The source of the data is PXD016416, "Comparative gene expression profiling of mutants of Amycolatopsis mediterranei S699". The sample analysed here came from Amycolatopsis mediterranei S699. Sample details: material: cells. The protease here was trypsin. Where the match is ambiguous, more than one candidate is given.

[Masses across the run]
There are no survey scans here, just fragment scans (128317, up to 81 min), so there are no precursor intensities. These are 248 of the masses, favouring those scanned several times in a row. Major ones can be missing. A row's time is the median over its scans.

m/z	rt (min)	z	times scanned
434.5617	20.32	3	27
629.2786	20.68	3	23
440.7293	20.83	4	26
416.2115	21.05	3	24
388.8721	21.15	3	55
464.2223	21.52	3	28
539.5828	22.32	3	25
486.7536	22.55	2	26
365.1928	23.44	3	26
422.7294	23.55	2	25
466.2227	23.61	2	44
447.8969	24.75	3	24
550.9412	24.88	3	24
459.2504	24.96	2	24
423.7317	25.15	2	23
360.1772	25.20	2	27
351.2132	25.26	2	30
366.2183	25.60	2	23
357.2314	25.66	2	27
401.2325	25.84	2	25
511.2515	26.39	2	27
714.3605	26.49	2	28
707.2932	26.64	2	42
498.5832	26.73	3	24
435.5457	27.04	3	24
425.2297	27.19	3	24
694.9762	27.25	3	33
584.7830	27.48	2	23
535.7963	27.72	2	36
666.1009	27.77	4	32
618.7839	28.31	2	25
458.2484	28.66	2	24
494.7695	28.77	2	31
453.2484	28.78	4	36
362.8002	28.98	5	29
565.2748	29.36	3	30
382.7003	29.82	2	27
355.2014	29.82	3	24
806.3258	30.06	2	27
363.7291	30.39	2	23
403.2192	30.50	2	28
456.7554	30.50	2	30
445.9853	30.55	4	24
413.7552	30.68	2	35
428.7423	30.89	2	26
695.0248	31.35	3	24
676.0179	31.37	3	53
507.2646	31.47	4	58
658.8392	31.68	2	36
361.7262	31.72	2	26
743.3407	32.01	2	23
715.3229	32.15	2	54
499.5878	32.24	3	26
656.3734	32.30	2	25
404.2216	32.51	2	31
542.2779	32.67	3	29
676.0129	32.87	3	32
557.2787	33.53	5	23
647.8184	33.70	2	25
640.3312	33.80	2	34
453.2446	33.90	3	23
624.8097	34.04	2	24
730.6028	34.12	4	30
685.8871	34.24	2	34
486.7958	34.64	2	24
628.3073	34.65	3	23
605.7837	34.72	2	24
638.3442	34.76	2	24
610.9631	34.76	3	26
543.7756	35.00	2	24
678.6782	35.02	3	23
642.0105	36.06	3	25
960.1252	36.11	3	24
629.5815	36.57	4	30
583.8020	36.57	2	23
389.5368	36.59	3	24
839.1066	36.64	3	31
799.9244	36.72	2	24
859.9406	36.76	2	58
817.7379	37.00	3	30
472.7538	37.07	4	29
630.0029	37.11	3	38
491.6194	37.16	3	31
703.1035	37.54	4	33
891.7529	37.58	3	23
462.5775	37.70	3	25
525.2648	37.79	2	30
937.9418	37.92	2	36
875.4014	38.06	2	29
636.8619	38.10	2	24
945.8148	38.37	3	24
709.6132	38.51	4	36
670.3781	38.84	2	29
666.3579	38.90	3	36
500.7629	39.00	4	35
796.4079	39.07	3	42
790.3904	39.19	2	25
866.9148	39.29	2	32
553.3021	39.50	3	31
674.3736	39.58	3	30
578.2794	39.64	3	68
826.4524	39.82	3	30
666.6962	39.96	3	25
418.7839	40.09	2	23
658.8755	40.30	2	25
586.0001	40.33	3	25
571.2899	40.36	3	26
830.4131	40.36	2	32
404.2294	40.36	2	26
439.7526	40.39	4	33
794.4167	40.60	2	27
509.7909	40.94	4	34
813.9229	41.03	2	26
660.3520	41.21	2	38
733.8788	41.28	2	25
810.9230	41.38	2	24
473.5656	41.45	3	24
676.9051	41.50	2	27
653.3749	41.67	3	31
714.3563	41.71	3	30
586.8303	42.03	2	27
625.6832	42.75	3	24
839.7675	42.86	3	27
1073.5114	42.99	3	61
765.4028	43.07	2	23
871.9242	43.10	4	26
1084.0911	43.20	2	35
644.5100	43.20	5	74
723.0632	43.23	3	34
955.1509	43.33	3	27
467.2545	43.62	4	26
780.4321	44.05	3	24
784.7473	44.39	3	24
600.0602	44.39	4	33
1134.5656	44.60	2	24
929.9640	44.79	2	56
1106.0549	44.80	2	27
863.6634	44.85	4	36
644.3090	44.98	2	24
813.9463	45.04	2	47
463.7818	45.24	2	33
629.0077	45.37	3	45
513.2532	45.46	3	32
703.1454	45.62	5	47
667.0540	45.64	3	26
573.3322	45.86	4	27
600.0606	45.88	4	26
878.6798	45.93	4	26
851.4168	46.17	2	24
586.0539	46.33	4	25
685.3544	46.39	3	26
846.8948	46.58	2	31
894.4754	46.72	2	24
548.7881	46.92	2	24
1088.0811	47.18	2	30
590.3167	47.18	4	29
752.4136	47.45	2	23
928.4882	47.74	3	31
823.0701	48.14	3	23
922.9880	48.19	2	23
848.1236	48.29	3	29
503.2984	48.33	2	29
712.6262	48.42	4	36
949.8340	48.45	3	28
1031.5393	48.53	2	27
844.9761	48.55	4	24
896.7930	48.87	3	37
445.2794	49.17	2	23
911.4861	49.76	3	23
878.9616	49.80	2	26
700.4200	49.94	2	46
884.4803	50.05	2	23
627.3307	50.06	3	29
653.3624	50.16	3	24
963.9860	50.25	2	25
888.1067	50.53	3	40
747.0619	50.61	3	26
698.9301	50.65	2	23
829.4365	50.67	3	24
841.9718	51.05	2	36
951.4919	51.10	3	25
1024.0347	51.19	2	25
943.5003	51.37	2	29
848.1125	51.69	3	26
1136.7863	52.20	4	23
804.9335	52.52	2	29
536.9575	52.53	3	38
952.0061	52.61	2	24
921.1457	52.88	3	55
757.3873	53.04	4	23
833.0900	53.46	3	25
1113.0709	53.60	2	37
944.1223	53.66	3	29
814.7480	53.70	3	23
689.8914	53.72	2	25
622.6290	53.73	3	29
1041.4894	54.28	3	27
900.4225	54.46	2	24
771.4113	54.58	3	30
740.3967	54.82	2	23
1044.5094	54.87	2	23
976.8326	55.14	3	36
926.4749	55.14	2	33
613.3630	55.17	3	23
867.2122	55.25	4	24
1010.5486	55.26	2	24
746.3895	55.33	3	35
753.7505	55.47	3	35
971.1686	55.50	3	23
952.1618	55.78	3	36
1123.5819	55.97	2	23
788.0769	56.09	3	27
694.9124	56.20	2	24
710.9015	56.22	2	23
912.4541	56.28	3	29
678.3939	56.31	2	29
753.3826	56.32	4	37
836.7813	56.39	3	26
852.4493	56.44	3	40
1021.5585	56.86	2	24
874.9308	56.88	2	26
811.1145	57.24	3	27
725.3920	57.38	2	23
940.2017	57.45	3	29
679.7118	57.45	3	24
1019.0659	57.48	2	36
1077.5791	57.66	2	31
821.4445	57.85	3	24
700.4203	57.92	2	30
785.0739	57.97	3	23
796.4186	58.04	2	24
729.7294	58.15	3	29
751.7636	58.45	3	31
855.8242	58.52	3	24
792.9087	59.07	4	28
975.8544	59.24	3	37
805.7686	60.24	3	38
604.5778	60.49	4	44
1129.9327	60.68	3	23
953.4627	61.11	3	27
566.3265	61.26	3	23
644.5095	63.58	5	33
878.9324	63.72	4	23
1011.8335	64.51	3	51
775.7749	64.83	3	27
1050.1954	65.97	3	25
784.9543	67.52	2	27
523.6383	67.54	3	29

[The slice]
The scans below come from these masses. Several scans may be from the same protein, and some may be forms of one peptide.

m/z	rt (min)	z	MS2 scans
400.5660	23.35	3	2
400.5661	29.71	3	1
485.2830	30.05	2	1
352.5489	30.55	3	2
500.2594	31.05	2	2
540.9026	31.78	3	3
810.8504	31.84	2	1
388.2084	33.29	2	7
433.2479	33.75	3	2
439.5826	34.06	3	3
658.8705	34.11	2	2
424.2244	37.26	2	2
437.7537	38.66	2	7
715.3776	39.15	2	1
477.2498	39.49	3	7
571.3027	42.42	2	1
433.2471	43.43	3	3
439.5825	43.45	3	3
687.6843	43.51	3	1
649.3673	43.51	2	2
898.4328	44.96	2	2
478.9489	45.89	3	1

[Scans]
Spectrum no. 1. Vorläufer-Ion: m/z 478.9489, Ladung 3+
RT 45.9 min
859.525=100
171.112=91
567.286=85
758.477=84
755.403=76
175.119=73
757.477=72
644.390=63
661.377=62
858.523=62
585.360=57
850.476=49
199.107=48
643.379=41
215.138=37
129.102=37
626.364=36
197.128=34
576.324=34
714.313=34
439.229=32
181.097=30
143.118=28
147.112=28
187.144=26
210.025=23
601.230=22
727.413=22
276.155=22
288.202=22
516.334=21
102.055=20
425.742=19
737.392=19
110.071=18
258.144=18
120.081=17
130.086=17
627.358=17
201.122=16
Top candidate: IGLTTVHQPVLEK
ID confidence: 99%
Next best: nothing close
Source protein: LacI family transcriptional regulator (RAM_44640, A0A9R0P732)
Peak assignments: 147.11 y1; 276.16 y2; 576.32 y10^2+; 661.38 y12^2+; 171.11 b2; 585.36 b6; 850.48 b8; 425.74 b8^2+; 129.10 y1-18; 130.09 y1-17; 258.14 y2-18; 143.12 a2; 439.23 int TTVH; 102.06 imm. E; 110.07 imm. H

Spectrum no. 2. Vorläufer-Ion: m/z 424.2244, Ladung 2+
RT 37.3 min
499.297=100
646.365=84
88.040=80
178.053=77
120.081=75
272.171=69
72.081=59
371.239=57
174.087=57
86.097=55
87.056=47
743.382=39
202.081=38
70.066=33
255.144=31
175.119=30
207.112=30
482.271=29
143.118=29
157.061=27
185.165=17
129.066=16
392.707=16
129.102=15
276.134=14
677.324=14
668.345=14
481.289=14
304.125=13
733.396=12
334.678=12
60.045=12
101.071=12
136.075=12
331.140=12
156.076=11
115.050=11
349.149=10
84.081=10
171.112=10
Top candidate: NSFQVPR
ID confidence: 99%
Next best: nothing close
Source protein: Uncharacterized protein (RAM_06590, A0A9R0U6S1)
Peak assignments: 175.12 y1; 272.17 y2; 371.24 y3; 499.30 y4; 646.37 y5; 733.40 y6; 202.08 b2; 349.15 b3; 255.14 y2-17; 481.29 y4-18; 482.27 y4-17; 331.14 b3-18; 87.06 a1; 174.09 a2; 276.13 int FQ; 60.05 imm. S; 70.07 imm. P; 72.08 imm. V; 101.07 imm. Q; 120.08 imm. F

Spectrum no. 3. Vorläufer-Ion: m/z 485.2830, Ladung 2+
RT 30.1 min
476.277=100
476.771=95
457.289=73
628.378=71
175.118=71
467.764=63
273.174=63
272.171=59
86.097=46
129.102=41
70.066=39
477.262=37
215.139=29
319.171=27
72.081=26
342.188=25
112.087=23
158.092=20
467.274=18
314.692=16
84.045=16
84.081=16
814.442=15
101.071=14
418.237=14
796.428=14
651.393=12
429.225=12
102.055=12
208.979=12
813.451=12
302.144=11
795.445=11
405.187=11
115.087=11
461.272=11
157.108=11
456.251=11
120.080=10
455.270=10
Top candidate: QGRPLVGSR
ID confidence: 99%
Next best: nothing close
Source protein: Uncharacterized protein (RAM_06590, A0A9R0U6S1)
Peak assignments: 175.12 y1; 319.17 y3; 418.24 y4; 628.38 y6; 314.69 y6^2+; 342.19 b3; 651.39 b6; 795.45 b8; 157.11 y1-18; 302.14 y3-17; 101.07 a1; 158.09 a2; 476.28 p-18^2+; 476.77 p-17^2+; 70.07 imm. P; 72.08 imm. V; 84.05 imm. Q-17; 86.10 imm. L/I; 112.09 imm. R-17

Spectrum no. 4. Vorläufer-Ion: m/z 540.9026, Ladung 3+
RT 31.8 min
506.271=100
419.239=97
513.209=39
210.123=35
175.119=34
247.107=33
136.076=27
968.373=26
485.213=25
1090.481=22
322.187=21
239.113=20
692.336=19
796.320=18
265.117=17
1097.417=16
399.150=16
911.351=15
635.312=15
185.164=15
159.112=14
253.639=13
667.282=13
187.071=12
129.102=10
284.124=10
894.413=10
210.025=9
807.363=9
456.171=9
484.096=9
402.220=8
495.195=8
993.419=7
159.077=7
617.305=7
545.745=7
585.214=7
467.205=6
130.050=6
Top candidate: EYTHPGEDGESPFR
ID confidence: 99%
Next best: nothing close
Source protein: Uncharacterized protein (RAM_06590, A0A9R0U6S1)
Peak assignments: 175.12 y1; 322.19 y2; 419.24 y3; 210.12 y3^2+; 506.27 y4; 253.64 y4^2+; 635.31 y5; 692.34 y6; 807.36 y7; 993.42 y9; 1090.48 y10; 545.75 y10^2+; 617.31 y5-18; 513.21 b4-18; 667.28 b6-18; 796.32 b7-18; 911.35 b8-18; 968.37 b9-18; 1097.42 b10-18; 265.12 a2; 159.08 int GE-28; 187.07 int GE; 239.11 int TH; 284.12 int PGE; 399.15 int PGED; 456.17 int PGEDG; 585.21 int PGEDGE; 136.08 imm. Y

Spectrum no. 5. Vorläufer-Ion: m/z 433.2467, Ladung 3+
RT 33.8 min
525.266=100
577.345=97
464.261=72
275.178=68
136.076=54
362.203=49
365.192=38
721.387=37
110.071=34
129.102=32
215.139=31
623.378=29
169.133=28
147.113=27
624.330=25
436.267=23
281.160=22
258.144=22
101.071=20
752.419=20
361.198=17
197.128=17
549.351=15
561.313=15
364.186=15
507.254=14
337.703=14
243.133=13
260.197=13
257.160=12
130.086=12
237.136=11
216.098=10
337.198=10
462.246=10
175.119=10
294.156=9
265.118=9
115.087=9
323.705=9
Top candidate: AGVHVIPVYSQK
ID confidence: 99%
Next best: nothing close
Source protein: Uncharacterized protein (RAM_06590, A0A9R0U6S1)
Peak assignments: 147.11 y1; 362.20 y3; 525.27 y4; 624.33 y5; 721.39 y6; 361.20 y6^2+; 365.19 b4; 464.26 b5; 577.35 b6; 337.70 b7^2+; 129.10 y1-18; 130.09 y1-17; 257.16 y2-18; 258.14 y2-17; 507.25 y4-18; 101.07 a2; 337.20 a4; 436.27 a5; 549.35 a6; 169.13 int PV-28; 197.13 int PV; 216.10 int SQ; 237.14 int VH; 294.16 int GVH; 110.07 imm. H; 136.08 imm. Y

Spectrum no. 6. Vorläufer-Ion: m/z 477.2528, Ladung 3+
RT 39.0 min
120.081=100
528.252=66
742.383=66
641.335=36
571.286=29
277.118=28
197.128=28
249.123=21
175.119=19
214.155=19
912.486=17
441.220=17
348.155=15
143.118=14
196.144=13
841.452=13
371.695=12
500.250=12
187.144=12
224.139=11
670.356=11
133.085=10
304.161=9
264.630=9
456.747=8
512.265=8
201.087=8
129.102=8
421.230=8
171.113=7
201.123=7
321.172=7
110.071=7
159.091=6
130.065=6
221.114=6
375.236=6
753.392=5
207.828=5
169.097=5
Top candidate: QLFEAVTLSHER
ID confidence: 99%
Next best: nothing close
Source protein: Uncharacterized protein (RAM_06590, A0A9R0U6S1)
Peak assignments: 175.12 y1; 304.16 y2; 441.22 y3; 221.11 y3^2+; 528.25 y4; 264.63 y4^2+; 641.34 y5; 321.17 y5^2+; 742.38 y6; 371.70 y6^2+; 841.45 y7; 421.23 y7^2+; 912.49 y8; 456.75 y8^2+; 512.27 y9-18^2+; 224.14 b2-18; 500.25 b4-18; 571.29 b5-18; 670.36 b6-18; 214.16 a2; 143.12 int AV-28; 171.11 int AV; 201.09 int EA; 201.12 int VT; 249.12 int FE-28; 277.12 int FE; 348.16 int FEA; 110.07 imm. H; 120.08 imm. F

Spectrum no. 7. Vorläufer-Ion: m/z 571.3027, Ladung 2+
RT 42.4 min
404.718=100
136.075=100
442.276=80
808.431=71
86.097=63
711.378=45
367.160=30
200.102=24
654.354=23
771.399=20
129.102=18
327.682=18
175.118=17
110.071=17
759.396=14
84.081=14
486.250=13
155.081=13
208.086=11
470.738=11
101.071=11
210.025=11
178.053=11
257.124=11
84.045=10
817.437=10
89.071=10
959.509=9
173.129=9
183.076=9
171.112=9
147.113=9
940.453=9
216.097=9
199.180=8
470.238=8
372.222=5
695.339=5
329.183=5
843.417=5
Top candidate: LGYPGPDPVAR
ID confidence: 99%
Next best: nothing close
Source protein: LacI family transcriptional regulator (RAM_44640, A0A9R0P732)
Peak assignments: 175.12 y1; 442.28 y4; 654.35 y6; 327.68 y6^2+; 711.38 y7; 808.43 y8; 404.72 y8^2+; 486.25 y9^2+; 171.11 b2; 470.24 b5-18; 155.08 int PG; 367.16 int PGPD; 86.10 imm. L/I; 136.08 imm. Y

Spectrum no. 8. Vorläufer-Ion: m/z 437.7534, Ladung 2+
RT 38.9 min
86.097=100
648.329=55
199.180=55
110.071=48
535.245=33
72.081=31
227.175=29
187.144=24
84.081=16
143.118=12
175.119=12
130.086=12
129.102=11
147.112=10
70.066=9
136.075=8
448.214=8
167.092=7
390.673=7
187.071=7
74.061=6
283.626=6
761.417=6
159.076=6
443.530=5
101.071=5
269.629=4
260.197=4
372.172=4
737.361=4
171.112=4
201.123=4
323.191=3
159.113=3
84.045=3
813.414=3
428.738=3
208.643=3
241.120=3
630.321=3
Top candidate: LLLSSGER
ID confidence: 99%
Next best: nothing close
Source protein: LacI family transcriptional regulator (RAM_44640, A0A9R0P732)
Peak assignments: 175.12 y1; 448.21 y4; 535.25 y5; 648.33 y6; 761.42 y7; 227.18 b2; 630.32 y6-18; 199.18 a2; 159.08 int GE-28; 187.07 int GE; 201.12 int LS; 84.05 imm. E-18; 86.10 imm. L/I

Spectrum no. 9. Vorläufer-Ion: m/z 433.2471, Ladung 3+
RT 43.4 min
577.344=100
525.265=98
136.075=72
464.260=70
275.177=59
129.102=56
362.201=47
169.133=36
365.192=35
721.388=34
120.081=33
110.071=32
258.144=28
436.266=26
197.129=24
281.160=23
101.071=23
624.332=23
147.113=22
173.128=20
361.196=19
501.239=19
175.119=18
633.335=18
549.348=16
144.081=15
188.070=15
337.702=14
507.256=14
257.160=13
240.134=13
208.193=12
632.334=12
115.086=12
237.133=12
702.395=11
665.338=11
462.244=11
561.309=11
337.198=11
Same precursor as scan 5, but 10 min later. The peaks in common include scan 5's b6, b7^2+, y1, y3, y4, y5, y6 and y6^2+.
Top candidate: AGVHVIPVYSQK
ID confidence: 99%
Next best: nothing close
Source protein: Uncharacterized protein (RAM_06590, A0A9R0U6S1)
Peak assignments: 147.11 y1; 362.20 y3; 525.27 y4; 624.33 y5; 721.39 y6; 361.20 y6^2+; 365.19 b4; 464.26 b5; 577.34 b6; 337.70 b7^2+; 129.10 y1-18; 257.16 y2-18; 258.14 y2-17; 507.26 y4-18; 101.07 a2; 337.20 a4; 436.27 a5; 549.35 a6; 169.13 int PV-28; 197.13 int PV; 237.13 int VH; 110.07 imm. H; 136.08 imm. Y

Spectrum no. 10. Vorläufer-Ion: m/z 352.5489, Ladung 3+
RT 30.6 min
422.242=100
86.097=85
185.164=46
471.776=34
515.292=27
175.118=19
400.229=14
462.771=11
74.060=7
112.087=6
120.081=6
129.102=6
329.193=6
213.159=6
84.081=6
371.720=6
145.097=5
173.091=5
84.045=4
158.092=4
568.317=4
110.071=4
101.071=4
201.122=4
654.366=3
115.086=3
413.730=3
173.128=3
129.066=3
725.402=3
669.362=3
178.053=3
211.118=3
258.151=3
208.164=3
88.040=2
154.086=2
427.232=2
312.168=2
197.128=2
Top candidate: LVTARPAATR
ID confidence: 99%
Next best: nothing close
Source protein: Uncharacterized protein (RAM_06590, A0A9R0U6S1)
Peak assignments: 175.12 y1; 515.29 y5; 258.15 y5^2+; 371.72 y7^2+; 422.24 y8^2+; 471.78 y9^2+; 213.16 b2; 158.09 y1-17; 329.19 y3-18; 400.23 y4-18; 654.37 y6-17; 725.40 y7-17; 413.73 y8-17^2+; 462.77 y9-18^2+; 185.16 a2; 145.10 int TA-28; 173.09 int TA; 173.13 int VT-28; 201.12 int VT; 74.06 imm. T; 86.10 imm. L/I; 112.09 imm. R-17

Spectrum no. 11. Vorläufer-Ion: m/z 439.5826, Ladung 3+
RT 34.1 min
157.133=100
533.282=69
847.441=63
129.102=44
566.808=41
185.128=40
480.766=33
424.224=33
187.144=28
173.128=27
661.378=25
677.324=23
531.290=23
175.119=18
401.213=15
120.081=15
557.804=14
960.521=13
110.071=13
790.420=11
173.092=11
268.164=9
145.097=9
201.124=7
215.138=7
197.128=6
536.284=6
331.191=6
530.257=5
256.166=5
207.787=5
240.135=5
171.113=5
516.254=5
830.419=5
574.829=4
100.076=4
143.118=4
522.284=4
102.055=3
Top candidate: ALATIGEKPNFR
ID confidence: 99%
Next best: nothing close
Source protein: Uncharacterized protein (RAM_06590, A0A9R0U6S1)
Peak assignments: 175.12 y1; 533.28 y4; 661.38 y5; 331.19 y5^2+; 790.42 y6; 847.44 y7; 424.22 y7^2+; 960.52 y8; 480.77 y8^2+; 531.29 y9^2+; 566.81 y10^2+; 185.13 b2; 256.17 b3; 516.25 y4-17; 830.42 y7-17; 522.28 y9-18^2+; 557.80 y10-18^2+; 157.13 a2; 143.12 int IG-28; 145.10 int AT-28; 171.11 int IG; 173.09 int AT; 187.14 int TI-28; 197.13 int TI-18; 215.14 int TI; 102.06 imm. E; 120.08 imm. F

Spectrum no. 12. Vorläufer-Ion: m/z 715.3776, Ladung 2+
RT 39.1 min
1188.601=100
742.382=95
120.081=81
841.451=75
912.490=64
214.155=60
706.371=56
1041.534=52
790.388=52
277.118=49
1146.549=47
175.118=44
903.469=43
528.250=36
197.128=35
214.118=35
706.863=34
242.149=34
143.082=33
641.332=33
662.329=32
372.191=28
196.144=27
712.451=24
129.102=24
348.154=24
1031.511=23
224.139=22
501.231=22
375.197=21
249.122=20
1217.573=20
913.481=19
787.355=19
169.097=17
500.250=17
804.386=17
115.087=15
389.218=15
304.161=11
Same neutral mass as scan 6, at another charge and at about the same time. Shared peaks include that scan's y1, y2, y4, y5, y6, y7 and y8.
Top candidate: QLFEAVTLSHER
ID confidence: 99%
Next best: nothing close
Source protein: Uncharacterized protein (RAM_06590, A0A9R0U6S1)
Peak assignments: 175.12 y1; 304.16 y2; 528.25 y4; 641.33 y5; 742.38 y6; 841.45 y7; 912.49 y8; 1041.53 y9; 1188.60 y10; 242.15 b2; 389.22 b3; 224.14 b2-18; 372.19 b3-17; 500.25 b4-18; 501.23 b4-17; 214.16 a2; 706.37 p-18^2+; 706.86 p-17^2+; 249.12 int FE-28; 277.12 int FE; 348.15 int FEA; 120.08 imm. F
Probable co-eluting peptide: AAAADQLQTWAER/2 at m/z 715.85, with 143.08 b2; 214.12 b3; 375.20 y3; 662.33 y5; 790.39 y6; 903.47 y7; 1146.55 y9

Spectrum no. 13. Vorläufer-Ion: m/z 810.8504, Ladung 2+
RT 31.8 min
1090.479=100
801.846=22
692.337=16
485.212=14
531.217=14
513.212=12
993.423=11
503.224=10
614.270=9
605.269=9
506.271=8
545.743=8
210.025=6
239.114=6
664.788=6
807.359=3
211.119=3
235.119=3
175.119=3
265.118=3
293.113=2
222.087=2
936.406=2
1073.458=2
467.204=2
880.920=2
The same neutral mass as scan 4, at another charge and at about the same time. Recurring here: that scan's y1, y4, y6, y7, y9, y10 and y10^2+.
Top candidate: EYTHPGEDGESPFR
ID confidence: 99%
Next best: nothing close
Source protein: Uncharacterized protein (RAM_06590, A0A9R0U6S1)
Peak assignments: 175.12 y1; 506.27 y4; 692.34 y6; 807.36 y7; 936.41 y8; 993.42 y9; 1090.48 y10; 545.74 y10^2+; 614.27 y11^2+; 664.79 y12^2+; 293.11 b2; 531.22 b4; 1073.46 y10-17; 605.27 y11-18^2+; 513.21 b4-18; 265.12 a2; 503.22 a4; 801.85 p-18^2+; 211.12 int TH-28; 235.12 int HP; 239.11 int TH

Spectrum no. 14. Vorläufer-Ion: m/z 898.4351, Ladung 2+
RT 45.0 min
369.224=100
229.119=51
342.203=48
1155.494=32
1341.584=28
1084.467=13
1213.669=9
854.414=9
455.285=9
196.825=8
Top candidate: VELLWADDGQGQDPPR
ID confidence: 90%
Next best: nothing close
Source protein: Uncharacterized protein (RAM_06590, A0A9R0U6S1)
Peak assignments: 369.22 y3; 854.41 y8; 1084.47 y10; 1155.49 y11; 1341.58 y12; 229.12 b2; 342.20 b3; 455.29 b4

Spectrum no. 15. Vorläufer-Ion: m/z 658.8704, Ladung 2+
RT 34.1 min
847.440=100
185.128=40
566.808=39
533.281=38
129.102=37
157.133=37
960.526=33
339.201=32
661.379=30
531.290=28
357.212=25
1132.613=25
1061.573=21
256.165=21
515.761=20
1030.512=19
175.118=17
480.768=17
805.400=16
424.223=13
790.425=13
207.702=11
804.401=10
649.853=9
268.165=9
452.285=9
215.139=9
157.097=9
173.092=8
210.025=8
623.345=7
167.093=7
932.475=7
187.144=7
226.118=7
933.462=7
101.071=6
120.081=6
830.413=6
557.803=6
Same neutral mass as scan 11, at another charge and at about the same time. Shared peaks include that scan's y5, y6, y7, y7^2+, y8, y8^2+, y9^2+ and y10^2+.
Top candidate: ALATIGEKPNFR
ID confidence: 99%
Next best: nothing close
Source protein: Uncharacterized protein (RAM_06590, A0A9R0U6S1)
Peak assignments: 175.12 y1; 533.28 y4; 661.38 y5; 790.43 y6; 847.44 y7; 424.22 y7^2+; 960.53 y8; 480.77 y8^2+; 1061.57 y9; 531.29 y9^2+; 1132.61 y10; 566.81 y10^2+; 623.35 y11^2+; 185.13 b2; 256.17 b3; 357.21 b4; 830.41 y7-17; 557.80 y10-18^2+; 339.20 b4-18; 452.29 b5-18; 157.13 a2; 173.09 int AT; 187.14 int TI-28; 215.14 int TI; 120.08 imm. F

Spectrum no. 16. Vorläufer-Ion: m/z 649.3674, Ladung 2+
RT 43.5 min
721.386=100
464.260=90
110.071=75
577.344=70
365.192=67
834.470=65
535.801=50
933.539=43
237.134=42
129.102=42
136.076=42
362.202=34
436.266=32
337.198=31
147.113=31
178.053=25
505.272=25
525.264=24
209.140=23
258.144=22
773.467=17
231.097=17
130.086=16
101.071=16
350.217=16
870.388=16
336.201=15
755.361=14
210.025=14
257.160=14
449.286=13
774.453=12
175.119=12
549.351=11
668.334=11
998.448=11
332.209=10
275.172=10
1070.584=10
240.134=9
Same neutral mass as scan 9, in a different charge state and at about the same time. The peaks in common include that scan's b4, b5, b6, y1, y3, y4 and y6.
Top candidate: AGVHVIPVYSQK
ID confidence: 99%
Next best: nothing close
Source protein: Uncharacterized protein (RAM_06590, A0A9R0U6S1)
Peak assignments: 147.11 y1; 275.17 y2; 362.20 y3; 525.26 y4; 721.39 y6; 834.47 y7; 933.54 y8; 535.80 y9^2+; 365.19 b4; 464.26 b5; 577.34 b6; 773.47 b8; 129.10 y1-18; 130.09 y1-17; 257.16 y2-18; 258.14 y2-17; 101.07 a2; 337.20 a4; 436.27 a5; 549.35 a6; 209.14 int VH-28; 237.13 int VH; 336.20 int VHV; 350.22 int HVI; 449.29 int VHVI; 110.07 imm. H; 136.08 imm. Y

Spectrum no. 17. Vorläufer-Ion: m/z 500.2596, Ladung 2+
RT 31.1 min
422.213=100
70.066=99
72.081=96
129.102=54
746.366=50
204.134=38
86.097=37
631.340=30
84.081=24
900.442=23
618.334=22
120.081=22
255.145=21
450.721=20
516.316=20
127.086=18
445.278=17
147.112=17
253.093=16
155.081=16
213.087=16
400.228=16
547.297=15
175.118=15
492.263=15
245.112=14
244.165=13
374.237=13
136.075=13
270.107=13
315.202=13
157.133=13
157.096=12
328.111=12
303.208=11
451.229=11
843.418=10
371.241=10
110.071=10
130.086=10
Top candidate: VGPDDAAAVGK
ID confidence: 99%
Next best: nothing close
Source protein: LacI family transcriptional regulator (RAM_44640, A0A9R0P732)
Peak assignments: 147.11 y1; 204.13 y2; 303.21 y3; 374.24 y4; 445.28 y5; 516.32 y6; 631.34 y7; 746.37 y8; 843.42 y9; 422.21 y9^2+; 900.44 y10; 450.72 y10^2+; 157.10 b2; 130.09 y1-17; 129.10 a2; 127.09 int GP-28; 155.08 int GP; 213.09 int PD; 270.11 int GPD; 328.11 int PDD; 70.07 imm. P; 72.08 imm. V; 84.08 imm. K-17

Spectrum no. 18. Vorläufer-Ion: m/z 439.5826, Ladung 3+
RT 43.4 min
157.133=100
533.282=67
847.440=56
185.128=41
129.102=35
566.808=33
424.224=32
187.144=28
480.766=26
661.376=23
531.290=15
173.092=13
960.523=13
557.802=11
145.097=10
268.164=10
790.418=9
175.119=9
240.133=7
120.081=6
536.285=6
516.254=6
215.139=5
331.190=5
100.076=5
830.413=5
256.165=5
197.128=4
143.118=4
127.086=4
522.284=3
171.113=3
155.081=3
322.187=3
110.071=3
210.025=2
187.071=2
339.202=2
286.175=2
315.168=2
Same precursor as scan 11, but 9 min later. Shared peaks include that scan's y5^2+, y6, y7, y7^2+, y8, y8^2+, y9^2+ and y10^2+.
Top candidate: ALATIGEKPNFR
ID confidence: 99%
Next best: nothing close
Source protein: Uncharacterized protein (RAM_06590, A0A9R0U6S1)
Peak assignments: 175.12 y1; 322.19 y2; 533.28 y4; 661.38 y5; 331.19 y5^2+; 790.42 y6; 847.44 y7; 424.22 y7^2+; 960.52 y8; 480.77 y8^2+; 531.29 y9^2+; 566.81 y10^2+; 185.13 b2; 256.17 b3; 516.25 y4-17; 830.41 y7-17; 522.28 y9-18^2+; 557.80 y10-18^2+; 339.20 b4-18; 157.13 a2; 143.12 int IG-28; 145.10 int AT-28; 155.08 int AT-18; 171.11 int IG; 173.09 int AT; 187.07 int GE; 187.14 int TI-28; 197.13 int TI-18; 215.14 int TI; 268.16 int LAT-18; 286.18 int LAT; 315.17 int GEK; 120.08 imm. F

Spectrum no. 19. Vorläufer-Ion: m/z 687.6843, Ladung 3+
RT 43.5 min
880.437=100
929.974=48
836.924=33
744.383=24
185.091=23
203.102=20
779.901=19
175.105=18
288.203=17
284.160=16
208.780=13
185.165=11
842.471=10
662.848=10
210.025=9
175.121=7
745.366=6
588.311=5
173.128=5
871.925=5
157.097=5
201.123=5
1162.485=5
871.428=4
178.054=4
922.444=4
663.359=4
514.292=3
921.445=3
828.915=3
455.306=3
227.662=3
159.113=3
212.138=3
Top candidate: TTVSNAYNRPDQLSPELR
ID confidence: 99%
Next best: nothing close
Source protein: LacI family transcriptional regulator (RAM_44640, A0A9R0P732)
Peak assignments: 175.12 y1; 288.20 y2; 514.29 y4; 842.47 y7; 662.85 y11^2+; 744.38 y12^2+; 779.90 y13^2+; 836.92 y14^2+; 880.44 y15^2+; 929.97 y16^2+; 203.10 b2; 871.43 y15-18^2+; 871.93 y15-17^2+; 185.09 b2-18; 284.16 b3-18; 175.11 a2; 173.13 int TV-28; 201.12 int TV

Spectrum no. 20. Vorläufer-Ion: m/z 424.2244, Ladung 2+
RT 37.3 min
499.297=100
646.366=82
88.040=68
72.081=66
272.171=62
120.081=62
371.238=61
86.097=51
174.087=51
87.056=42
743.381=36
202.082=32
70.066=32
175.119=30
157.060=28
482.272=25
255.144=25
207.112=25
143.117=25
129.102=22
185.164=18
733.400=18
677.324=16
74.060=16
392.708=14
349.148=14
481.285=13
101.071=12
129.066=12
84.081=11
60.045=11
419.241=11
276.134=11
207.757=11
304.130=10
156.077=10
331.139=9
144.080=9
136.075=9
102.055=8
The same precursor as scan 2 and at about the same time. The peaks in common include scan 2's b2, b3, y1, y2, y3, y4, y5 and y6.
Top candidate: NSFQVPR
ID confidence: 99%
Next best: nothing close
Source protein: Uncharacterized protein (RAM_06590, A0A9R0U6S1)
Peak assignments: 175.12 y1; 272.17 y2; 371.24 y3; 499.30 y4; 646.37 y5; 733.40 y6; 202.08 b2; 349.15 b3; 255.14 y2-17; 481.29 y4-18; 482.27 y4-17; 331.14 b3-18; 87.06 a1; 174.09 a2; 276.13 int FQ; 60.05 imm. S; 70.07 imm. P; 72.08 imm. V; 101.07 imm. Q; 120.08 imm. F

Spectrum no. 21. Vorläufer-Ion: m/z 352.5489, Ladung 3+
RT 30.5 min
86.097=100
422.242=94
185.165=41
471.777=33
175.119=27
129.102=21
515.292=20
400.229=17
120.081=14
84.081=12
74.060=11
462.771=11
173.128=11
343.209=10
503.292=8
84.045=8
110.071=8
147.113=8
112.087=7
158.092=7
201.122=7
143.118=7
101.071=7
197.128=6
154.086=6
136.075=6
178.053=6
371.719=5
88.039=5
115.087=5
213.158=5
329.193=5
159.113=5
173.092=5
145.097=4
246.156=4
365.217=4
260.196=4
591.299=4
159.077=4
Same precursor as scan 10 and at about the same time. Recurring here: scan 10's b2, y1, y5, y7^2+, y8^2+ and y9^2+.
Top candidate: LVTARPAATR
ID confidence: 99%
Next best: nothing close
Source protein: Uncharacterized protein (RAM_06590, A0A9R0U6S1)
Peak assignments: 175.12 y1; 515.29 y5; 371.72 y7^2+; 422.24 y8^2+; 471.78 y9^2+; 213.16 b2; 158.09 y1-17; 329.19 y3-18; 400.23 y4-18; 462.77 y9-18^2+; 185.17 a2; 145.10 int TA-28; 173.09 int TA; 173.13 int VT-28; 201.12 int VT; 74.06 imm. T; 86.10 imm. L/I; 112.09 imm. R-17

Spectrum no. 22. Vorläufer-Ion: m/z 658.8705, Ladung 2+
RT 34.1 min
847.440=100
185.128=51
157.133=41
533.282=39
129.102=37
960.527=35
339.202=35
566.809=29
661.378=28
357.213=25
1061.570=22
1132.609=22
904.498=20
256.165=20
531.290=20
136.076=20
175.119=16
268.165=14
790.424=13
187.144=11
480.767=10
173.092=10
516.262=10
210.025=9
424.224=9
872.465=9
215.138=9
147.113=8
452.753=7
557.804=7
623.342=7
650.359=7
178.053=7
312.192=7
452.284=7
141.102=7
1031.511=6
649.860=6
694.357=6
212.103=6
The same precursor as scan 15 and at about the same time. Recurring here: that scan's y7, y7^2+, y8, y8^2+, y9, y9^2+, y10 and y10^2+.
Top candidate: ALATIGEKPNFR
ID confidence: 99%
Next best: nothing close
Source protein: Uncharacterized protein (RAM_06590, A0A9R0U6S1)
Peak assignments: 175.12 y1; 533.28 y4; 661.38 y5; 790.42 y6; 847.44 y7; 424.22 y7^2+; 960.53 y8; 480.77 y8^2+; 1061.57 y9; 531.29 y9^2+; 1132.61 y10; 566.81 y10^2+; 185.13 b2; 256.17 b3; 357.21 b4; 557.80 y10-18^2+; 339.20 b4-18; 452.28 b5-18; 157.13 a2; 649.86 p-18^2+; 650.36 p-17^2+; 173.09 int AT; 187.14 int TI-28; 212.10 int PN; 215.14 int TI

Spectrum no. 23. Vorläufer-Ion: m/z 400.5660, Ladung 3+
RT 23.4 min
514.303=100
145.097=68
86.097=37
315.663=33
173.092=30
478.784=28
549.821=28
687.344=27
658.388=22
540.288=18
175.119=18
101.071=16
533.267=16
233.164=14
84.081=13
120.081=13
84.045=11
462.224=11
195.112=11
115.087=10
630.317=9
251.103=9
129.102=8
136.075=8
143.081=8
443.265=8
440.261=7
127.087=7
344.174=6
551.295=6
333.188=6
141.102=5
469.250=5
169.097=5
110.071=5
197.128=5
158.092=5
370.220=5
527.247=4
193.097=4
Top candidate: TAAAARPVVTSR
ID confidence: 99%
Next best: nothing close
Source protein: Uncharacterized protein (RAM_06590, A0A9R0U6S1)
Peak assignments: 175.12 y1; 658.39 y6; 443.27 y8^2+; 478.78 y9^2+; 514.30 y10^2+; 549.82 y11^2+; 173.09 b2; 158.09 y1-17; 145.10 a2; 115.09 int AA-28; 143.08 int AA; 197.13 int PV; 370.22 int AAAR
Probable co-eluting peptide: IGPAEASR/2 at m/z 400.72, with 333.19 y3; 533.27 y5; 630.32 y6; 687.34 y7

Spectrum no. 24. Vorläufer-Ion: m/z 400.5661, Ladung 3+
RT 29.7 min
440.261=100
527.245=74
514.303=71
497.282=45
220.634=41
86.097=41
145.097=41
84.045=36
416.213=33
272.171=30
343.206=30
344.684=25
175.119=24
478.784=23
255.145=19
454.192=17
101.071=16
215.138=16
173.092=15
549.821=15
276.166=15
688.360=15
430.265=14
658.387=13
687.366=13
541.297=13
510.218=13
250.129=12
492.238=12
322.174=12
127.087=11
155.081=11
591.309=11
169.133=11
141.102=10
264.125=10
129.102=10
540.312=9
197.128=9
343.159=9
The same precursor as scan 23, but 6 min later. Recurring here: that scan's b2, y1, y6, y9^2+, y10^2+ and y11^2+.
Top candidate: TAAAARPVVTSR
ID confidence: 90%
Next best: nothing close
Source protein: Uncharacterized protein (RAM_06590, A0A9R0U6S1)
Peak assignments: 175.12 y1; 658.39 y6; 478.78 y9^2+; 514.30 y10^2+; 343.21 y10^3+; 549.82 y11^2+; 173.09 b2; 155.08 b2-18; 145.10 a2

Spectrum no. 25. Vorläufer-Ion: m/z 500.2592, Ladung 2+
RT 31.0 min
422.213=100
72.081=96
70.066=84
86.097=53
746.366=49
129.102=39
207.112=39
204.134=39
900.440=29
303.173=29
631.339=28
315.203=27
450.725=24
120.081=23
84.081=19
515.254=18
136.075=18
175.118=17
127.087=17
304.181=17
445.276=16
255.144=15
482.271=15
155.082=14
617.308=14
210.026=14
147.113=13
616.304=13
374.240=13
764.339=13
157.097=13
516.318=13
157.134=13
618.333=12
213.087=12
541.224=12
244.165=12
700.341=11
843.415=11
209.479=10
Same precursor as scan 17 and at about the same time. Shared peaks include that scan's y5, y6, y7, y8, y9, y9^2+, y10 and y10^2+.
Top candidate: VGPDDAAAVGK
ID confidence: 99%
Next best: nothing close
Source protein: LacI family transcriptional regulator (RAM_44640, A0A9R0P732)
Peak assignments: 147.11 y1; 204.13 y2; 374.24 y4; 445.28 y5; 516.32 y6; 631.34 y7; 746.37 y8; 843.42 y9; 422.21 y9^2+; 900.44 y10; 450.73 y10^2+; 157.10 b2; 129.10 a2; 127.09 int GP-28; 155.08 int GP; 213.09 int PD; 541.22 int PDDAAA; 70.07 imm. P; 72.08 imm. V; 84.08 imm. K-17

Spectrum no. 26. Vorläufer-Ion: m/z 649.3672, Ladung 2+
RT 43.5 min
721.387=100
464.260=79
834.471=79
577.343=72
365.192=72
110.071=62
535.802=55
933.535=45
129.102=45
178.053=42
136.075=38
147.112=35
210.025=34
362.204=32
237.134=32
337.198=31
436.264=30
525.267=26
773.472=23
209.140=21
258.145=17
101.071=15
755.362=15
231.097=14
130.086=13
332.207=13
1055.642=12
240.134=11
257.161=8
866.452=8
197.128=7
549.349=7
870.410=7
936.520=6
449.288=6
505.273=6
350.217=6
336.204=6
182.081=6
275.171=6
The same neutral mass as scan 9, at another charge and at about the same time. The peaks in common include that scan's b4, b5, b6, y1, y3, y4 and y6.
Top candidate: AGVHVIPVYSQK
ID confidence: 99%
Next best: nothing close
Source protein: Uncharacterized protein (RAM_06590, A0A9R0U6S1)
Peak assignments: 147.11 y1; 275.17 y2; 362.20 y3; 525.27 y4; 721.39 y6; 834.47 y7; 933.54 y8; 535.80 y9^2+; 365.19 b4; 464.26 b5; 577.34 b6; 773.47 b8; 936.52 b9; 129.10 y1-18; 130.09 y1-17; 257.16 y2-18; 258.15 y2-17; 101.07 a2; 337.20 a4; 436.26 a5; 549.35 a6; 197.13 int PV; 209.14 int VH-28; 237.13 int VH; 336.20 int VHV; 350.22 int HVI; 449.29 int VHVI; 110.07 imm. H; 136.08 imm. Y

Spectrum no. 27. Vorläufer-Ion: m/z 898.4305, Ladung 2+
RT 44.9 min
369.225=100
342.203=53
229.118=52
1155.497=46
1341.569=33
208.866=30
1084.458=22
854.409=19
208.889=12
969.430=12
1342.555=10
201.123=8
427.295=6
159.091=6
The same precursor as scan 14 and at about the same time. Shared peaks include that scan's b2, b3, y3, y8, y10, y11 and y12.
Top candidate: VELLWADDGQGQDPPR
ID confidence: 99%
Next best: nothing close
Source protein: Uncharacterized protein (RAM_06590, A0A9R0U6S1)
Peak assignments: 369.23 y3; 854.41 y8; 969.43 y9; 1084.46 y10; 1155.50 y11; 1341.57 y12; 229.12 b2; 342.20 b3; 201.12 a2; 159.09 imm. W

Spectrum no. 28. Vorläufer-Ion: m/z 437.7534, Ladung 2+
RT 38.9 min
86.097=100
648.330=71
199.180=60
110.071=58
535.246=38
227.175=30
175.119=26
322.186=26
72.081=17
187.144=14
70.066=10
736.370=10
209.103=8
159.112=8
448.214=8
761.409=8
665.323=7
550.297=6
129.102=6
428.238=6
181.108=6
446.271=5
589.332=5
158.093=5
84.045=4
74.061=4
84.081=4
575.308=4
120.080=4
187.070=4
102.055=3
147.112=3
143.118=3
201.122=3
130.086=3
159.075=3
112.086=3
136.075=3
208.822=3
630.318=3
Same precursor as scan 8 and at about the same time. The peaks in common include scan 8's b2, y1, y4, y5, y6 and y7.
Top candidate: LLLSSGER
ID confidence: 99%
Next best: nothing close
Source protein: LacI family transcriptional regulator (RAM_44640, A0A9R0P732)
Peak assignments: 175.12 y1; 448.21 y4; 535.25 y5; 648.33 y6; 761.41 y7; 227.18 b2; 158.09 y1-17; 630.32 y6-18; 199.18 a2; 159.08 int GE-28; 187.07 int GE; 201.12 int LS; 84.05 imm. E-18; 86.10 imm. L/I; 102.06 imm. E; 112.09 imm. R-17

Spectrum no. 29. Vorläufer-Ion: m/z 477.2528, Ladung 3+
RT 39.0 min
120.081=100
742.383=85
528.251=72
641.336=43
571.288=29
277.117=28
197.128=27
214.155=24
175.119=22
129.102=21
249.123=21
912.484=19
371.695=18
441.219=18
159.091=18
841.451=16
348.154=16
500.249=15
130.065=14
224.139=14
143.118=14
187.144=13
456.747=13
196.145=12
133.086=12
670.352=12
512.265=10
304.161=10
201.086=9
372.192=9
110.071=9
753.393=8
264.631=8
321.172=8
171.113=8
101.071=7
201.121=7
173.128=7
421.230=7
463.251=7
The same precursor as scan 6 and at about the same time. Shared peaks include that scan's y5, y5^2+, y6, y6^2+, y7, y7^2+, y8 and y8^2+.
Top candidate: QLFEAVTLSHER
ID confidence: 99%
Next best: nothing close
Source protein: Uncharacterized protein (RAM_06590, A0A9R0U6S1)
Peak assignments: 175.12 y1; 304.16 y2; 441.22 y3; 528.25 y4; 264.63 y4^2+; 641.34 y5; 321.17 y5^2+; 742.38 y6; 371.70 y6^2+; 841.45 y7; 421.23 y7^2+; 912.48 y8; 456.75 y8^2+; 512.27 y9-18^2+; 224.14 b2-18; 372.19 b3-17; 500.25 b4-18; 571.29 b5-18; 670.35 b6-18; 101.07 a1; 214.16 a2; 143.12 int AV-28; 171.11 int AV; 173.13 int VT-28; 201.09 int EA; 201.12 int VT; 249.12 int FE-28; 277.12 int FE; 348.15 int FEA; 110.07 imm. H; 120.08 imm. F

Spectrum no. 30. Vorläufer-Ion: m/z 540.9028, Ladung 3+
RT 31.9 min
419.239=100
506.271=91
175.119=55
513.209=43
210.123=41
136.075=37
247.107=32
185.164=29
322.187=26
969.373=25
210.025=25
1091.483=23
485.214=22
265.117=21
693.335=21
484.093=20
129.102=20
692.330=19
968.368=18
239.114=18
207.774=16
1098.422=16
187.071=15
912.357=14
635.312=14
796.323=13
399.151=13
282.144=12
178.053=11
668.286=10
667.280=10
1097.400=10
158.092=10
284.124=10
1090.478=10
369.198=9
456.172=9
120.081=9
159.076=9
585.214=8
The same neutral mass as scan 13, in a different charge state and at about the same time. Recurring here: that scan's y1, y4, y6 and y10.
Top candidate: EYTHPGEDGESPFR
ID confidence: 99%
Next best: nothing close
Source protein: Uncharacterized protein (RAM_06590, A0A9R0U6S1)
Peak assignments: 175.12 y1; 322.19 y2; 419.24 y3; 210.12 y3^2+; 506.27 y4; 635.31 y5; 692.33 y6; 1090.48 y10; 158.09 y1-17; 513.21 b4-18; 667.28 b6-18; 796.32 b7-18; 968.37 b9-18; 265.12 a2; 159.08 int GE-28; 187.07 int GE; 239.11 int TH; 284.12 int PGE; 399.15 int PGED; 456.17 int PGEDG; 585.21 int PGEDGE; 120.08 imm. F; 136.08 imm. Y

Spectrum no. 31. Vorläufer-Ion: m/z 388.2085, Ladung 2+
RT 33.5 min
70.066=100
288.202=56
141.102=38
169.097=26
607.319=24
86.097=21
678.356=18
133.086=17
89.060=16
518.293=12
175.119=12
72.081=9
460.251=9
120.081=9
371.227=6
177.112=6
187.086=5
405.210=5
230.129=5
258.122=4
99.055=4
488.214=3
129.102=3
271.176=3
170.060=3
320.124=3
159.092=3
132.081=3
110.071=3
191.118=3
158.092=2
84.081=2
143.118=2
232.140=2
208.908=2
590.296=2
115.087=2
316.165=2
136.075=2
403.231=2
Top candidate: PAFGDLR
ID confidence: 99%
Next best: nothing close
Source protein: Uncharacterized protein (RAM_06590, A0A9R0U6S1)
Peak assignments: 175.12 y1; 288.20 y2; 403.23 y3; 460.25 y4; 607.32 y5; 678.36 y6; 169.10 b2; 316.17 b3; 488.21 b5; 158.09 y1-17; 271.18 y2-17; 590.30 y5-17; 141.10 a2; 320.12 int FGD; 70.07 imm. P; 86.10 imm. L/I; 120.08 imm. F

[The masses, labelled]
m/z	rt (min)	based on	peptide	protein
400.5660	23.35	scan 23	TAAAARPVVTSR	Uncharacterized protein (A0A9R0U6S1)
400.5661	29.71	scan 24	TAAAARPVVTSR	Uncharacterized protein (A0A9R0U6S1)
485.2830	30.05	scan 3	QGRPLVGSR	Uncharacterized protein (A0A9R0U6S1)
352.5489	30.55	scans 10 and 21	LVTARPAATR	Uncharacterized protein (A0A9R0U6S1)
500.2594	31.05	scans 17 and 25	VGPDDAAAVGK	LacI family transcriptional regulator (A0A9R0P732)
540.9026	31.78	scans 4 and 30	EYTHPGEDGESPFR	Uncharacterized protein (A0A9R0U6S1)
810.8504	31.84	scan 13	EYTHPGEDGESPFR	Uncharacterized protein (A0A9R0U6S1)
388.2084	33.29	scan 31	PAFGDLR	Uncharacterized protein (A0A9R0U6S1)
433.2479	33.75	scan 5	AGVHVIPVYSQK	Uncharacterized protein (A0A9R0U6S1)
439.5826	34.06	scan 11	ALATIGEKPNFR	Uncharacterized protein (A0A9R0U6S1)
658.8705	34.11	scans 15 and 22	ALATIGEKPNFR	Uncharacterized protein (A0A9R0U6S1)
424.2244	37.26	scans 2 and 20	NSFQVPR	Uncharacterized protein (A0A9R0U6S1)
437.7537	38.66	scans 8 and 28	LLLSSGER	LacI family transcriptional regulator (A0A9R0P732)
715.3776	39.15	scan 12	QLFEAVTLSHER	Uncharacterized protein (A0A9R0U6S1)
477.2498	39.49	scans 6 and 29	QLFEAVTLSHER	Uncharacterized protein (A0A9R0U6S1)
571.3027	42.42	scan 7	LGYPGPDPVAR	LacI family transcriptional regulator (A0A9R0P732)
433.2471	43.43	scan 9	AGVHVIPVYSQK	Uncharacterized protein (A0A9R0U6S1)
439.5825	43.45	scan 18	ALATIGEKPNFR	Uncharacterized protein (A0A9R0U6S1)
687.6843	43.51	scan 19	TTVSNAYNRPDQLSPELR	LacI family transcriptional regulator (A0A9R0P732)
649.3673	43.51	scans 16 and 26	AGVHVIPVYSQK	Uncharacterized protein (A0A9R0U6S1)
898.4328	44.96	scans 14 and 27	VELLWADDGQGQDPPR	Uncharacterized protein (A0A9R0U6S1)
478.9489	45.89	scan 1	IGLTTVHQPVLEK	LacI family transcriptional regulator (A0A9R0P732)

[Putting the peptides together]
- Scans 1, 7, 8, 17, 19, 25 and 28: 5 peptides of LacI family transcriptional regulator (RAM_44640, A0A9R0P732). These scans cover residues 4-21, 31-41, 145-155, 288-300 and 307-314 of its 345 residues.
- Scans 2, 3, 4, 5, 6, 9, 10, 11, 12, 13, 14, 15, 16, 18, 20, 21, 22, 23, 24, 26, 27, 29, 30 and 31: 10 peptides of Uncharacterized protein (RAM_06590, A0A9R0U6S1). These scans cover residues 86-97, 135-156, 333-362, 366-386, 420-426 and 428-446 of its 463 residues.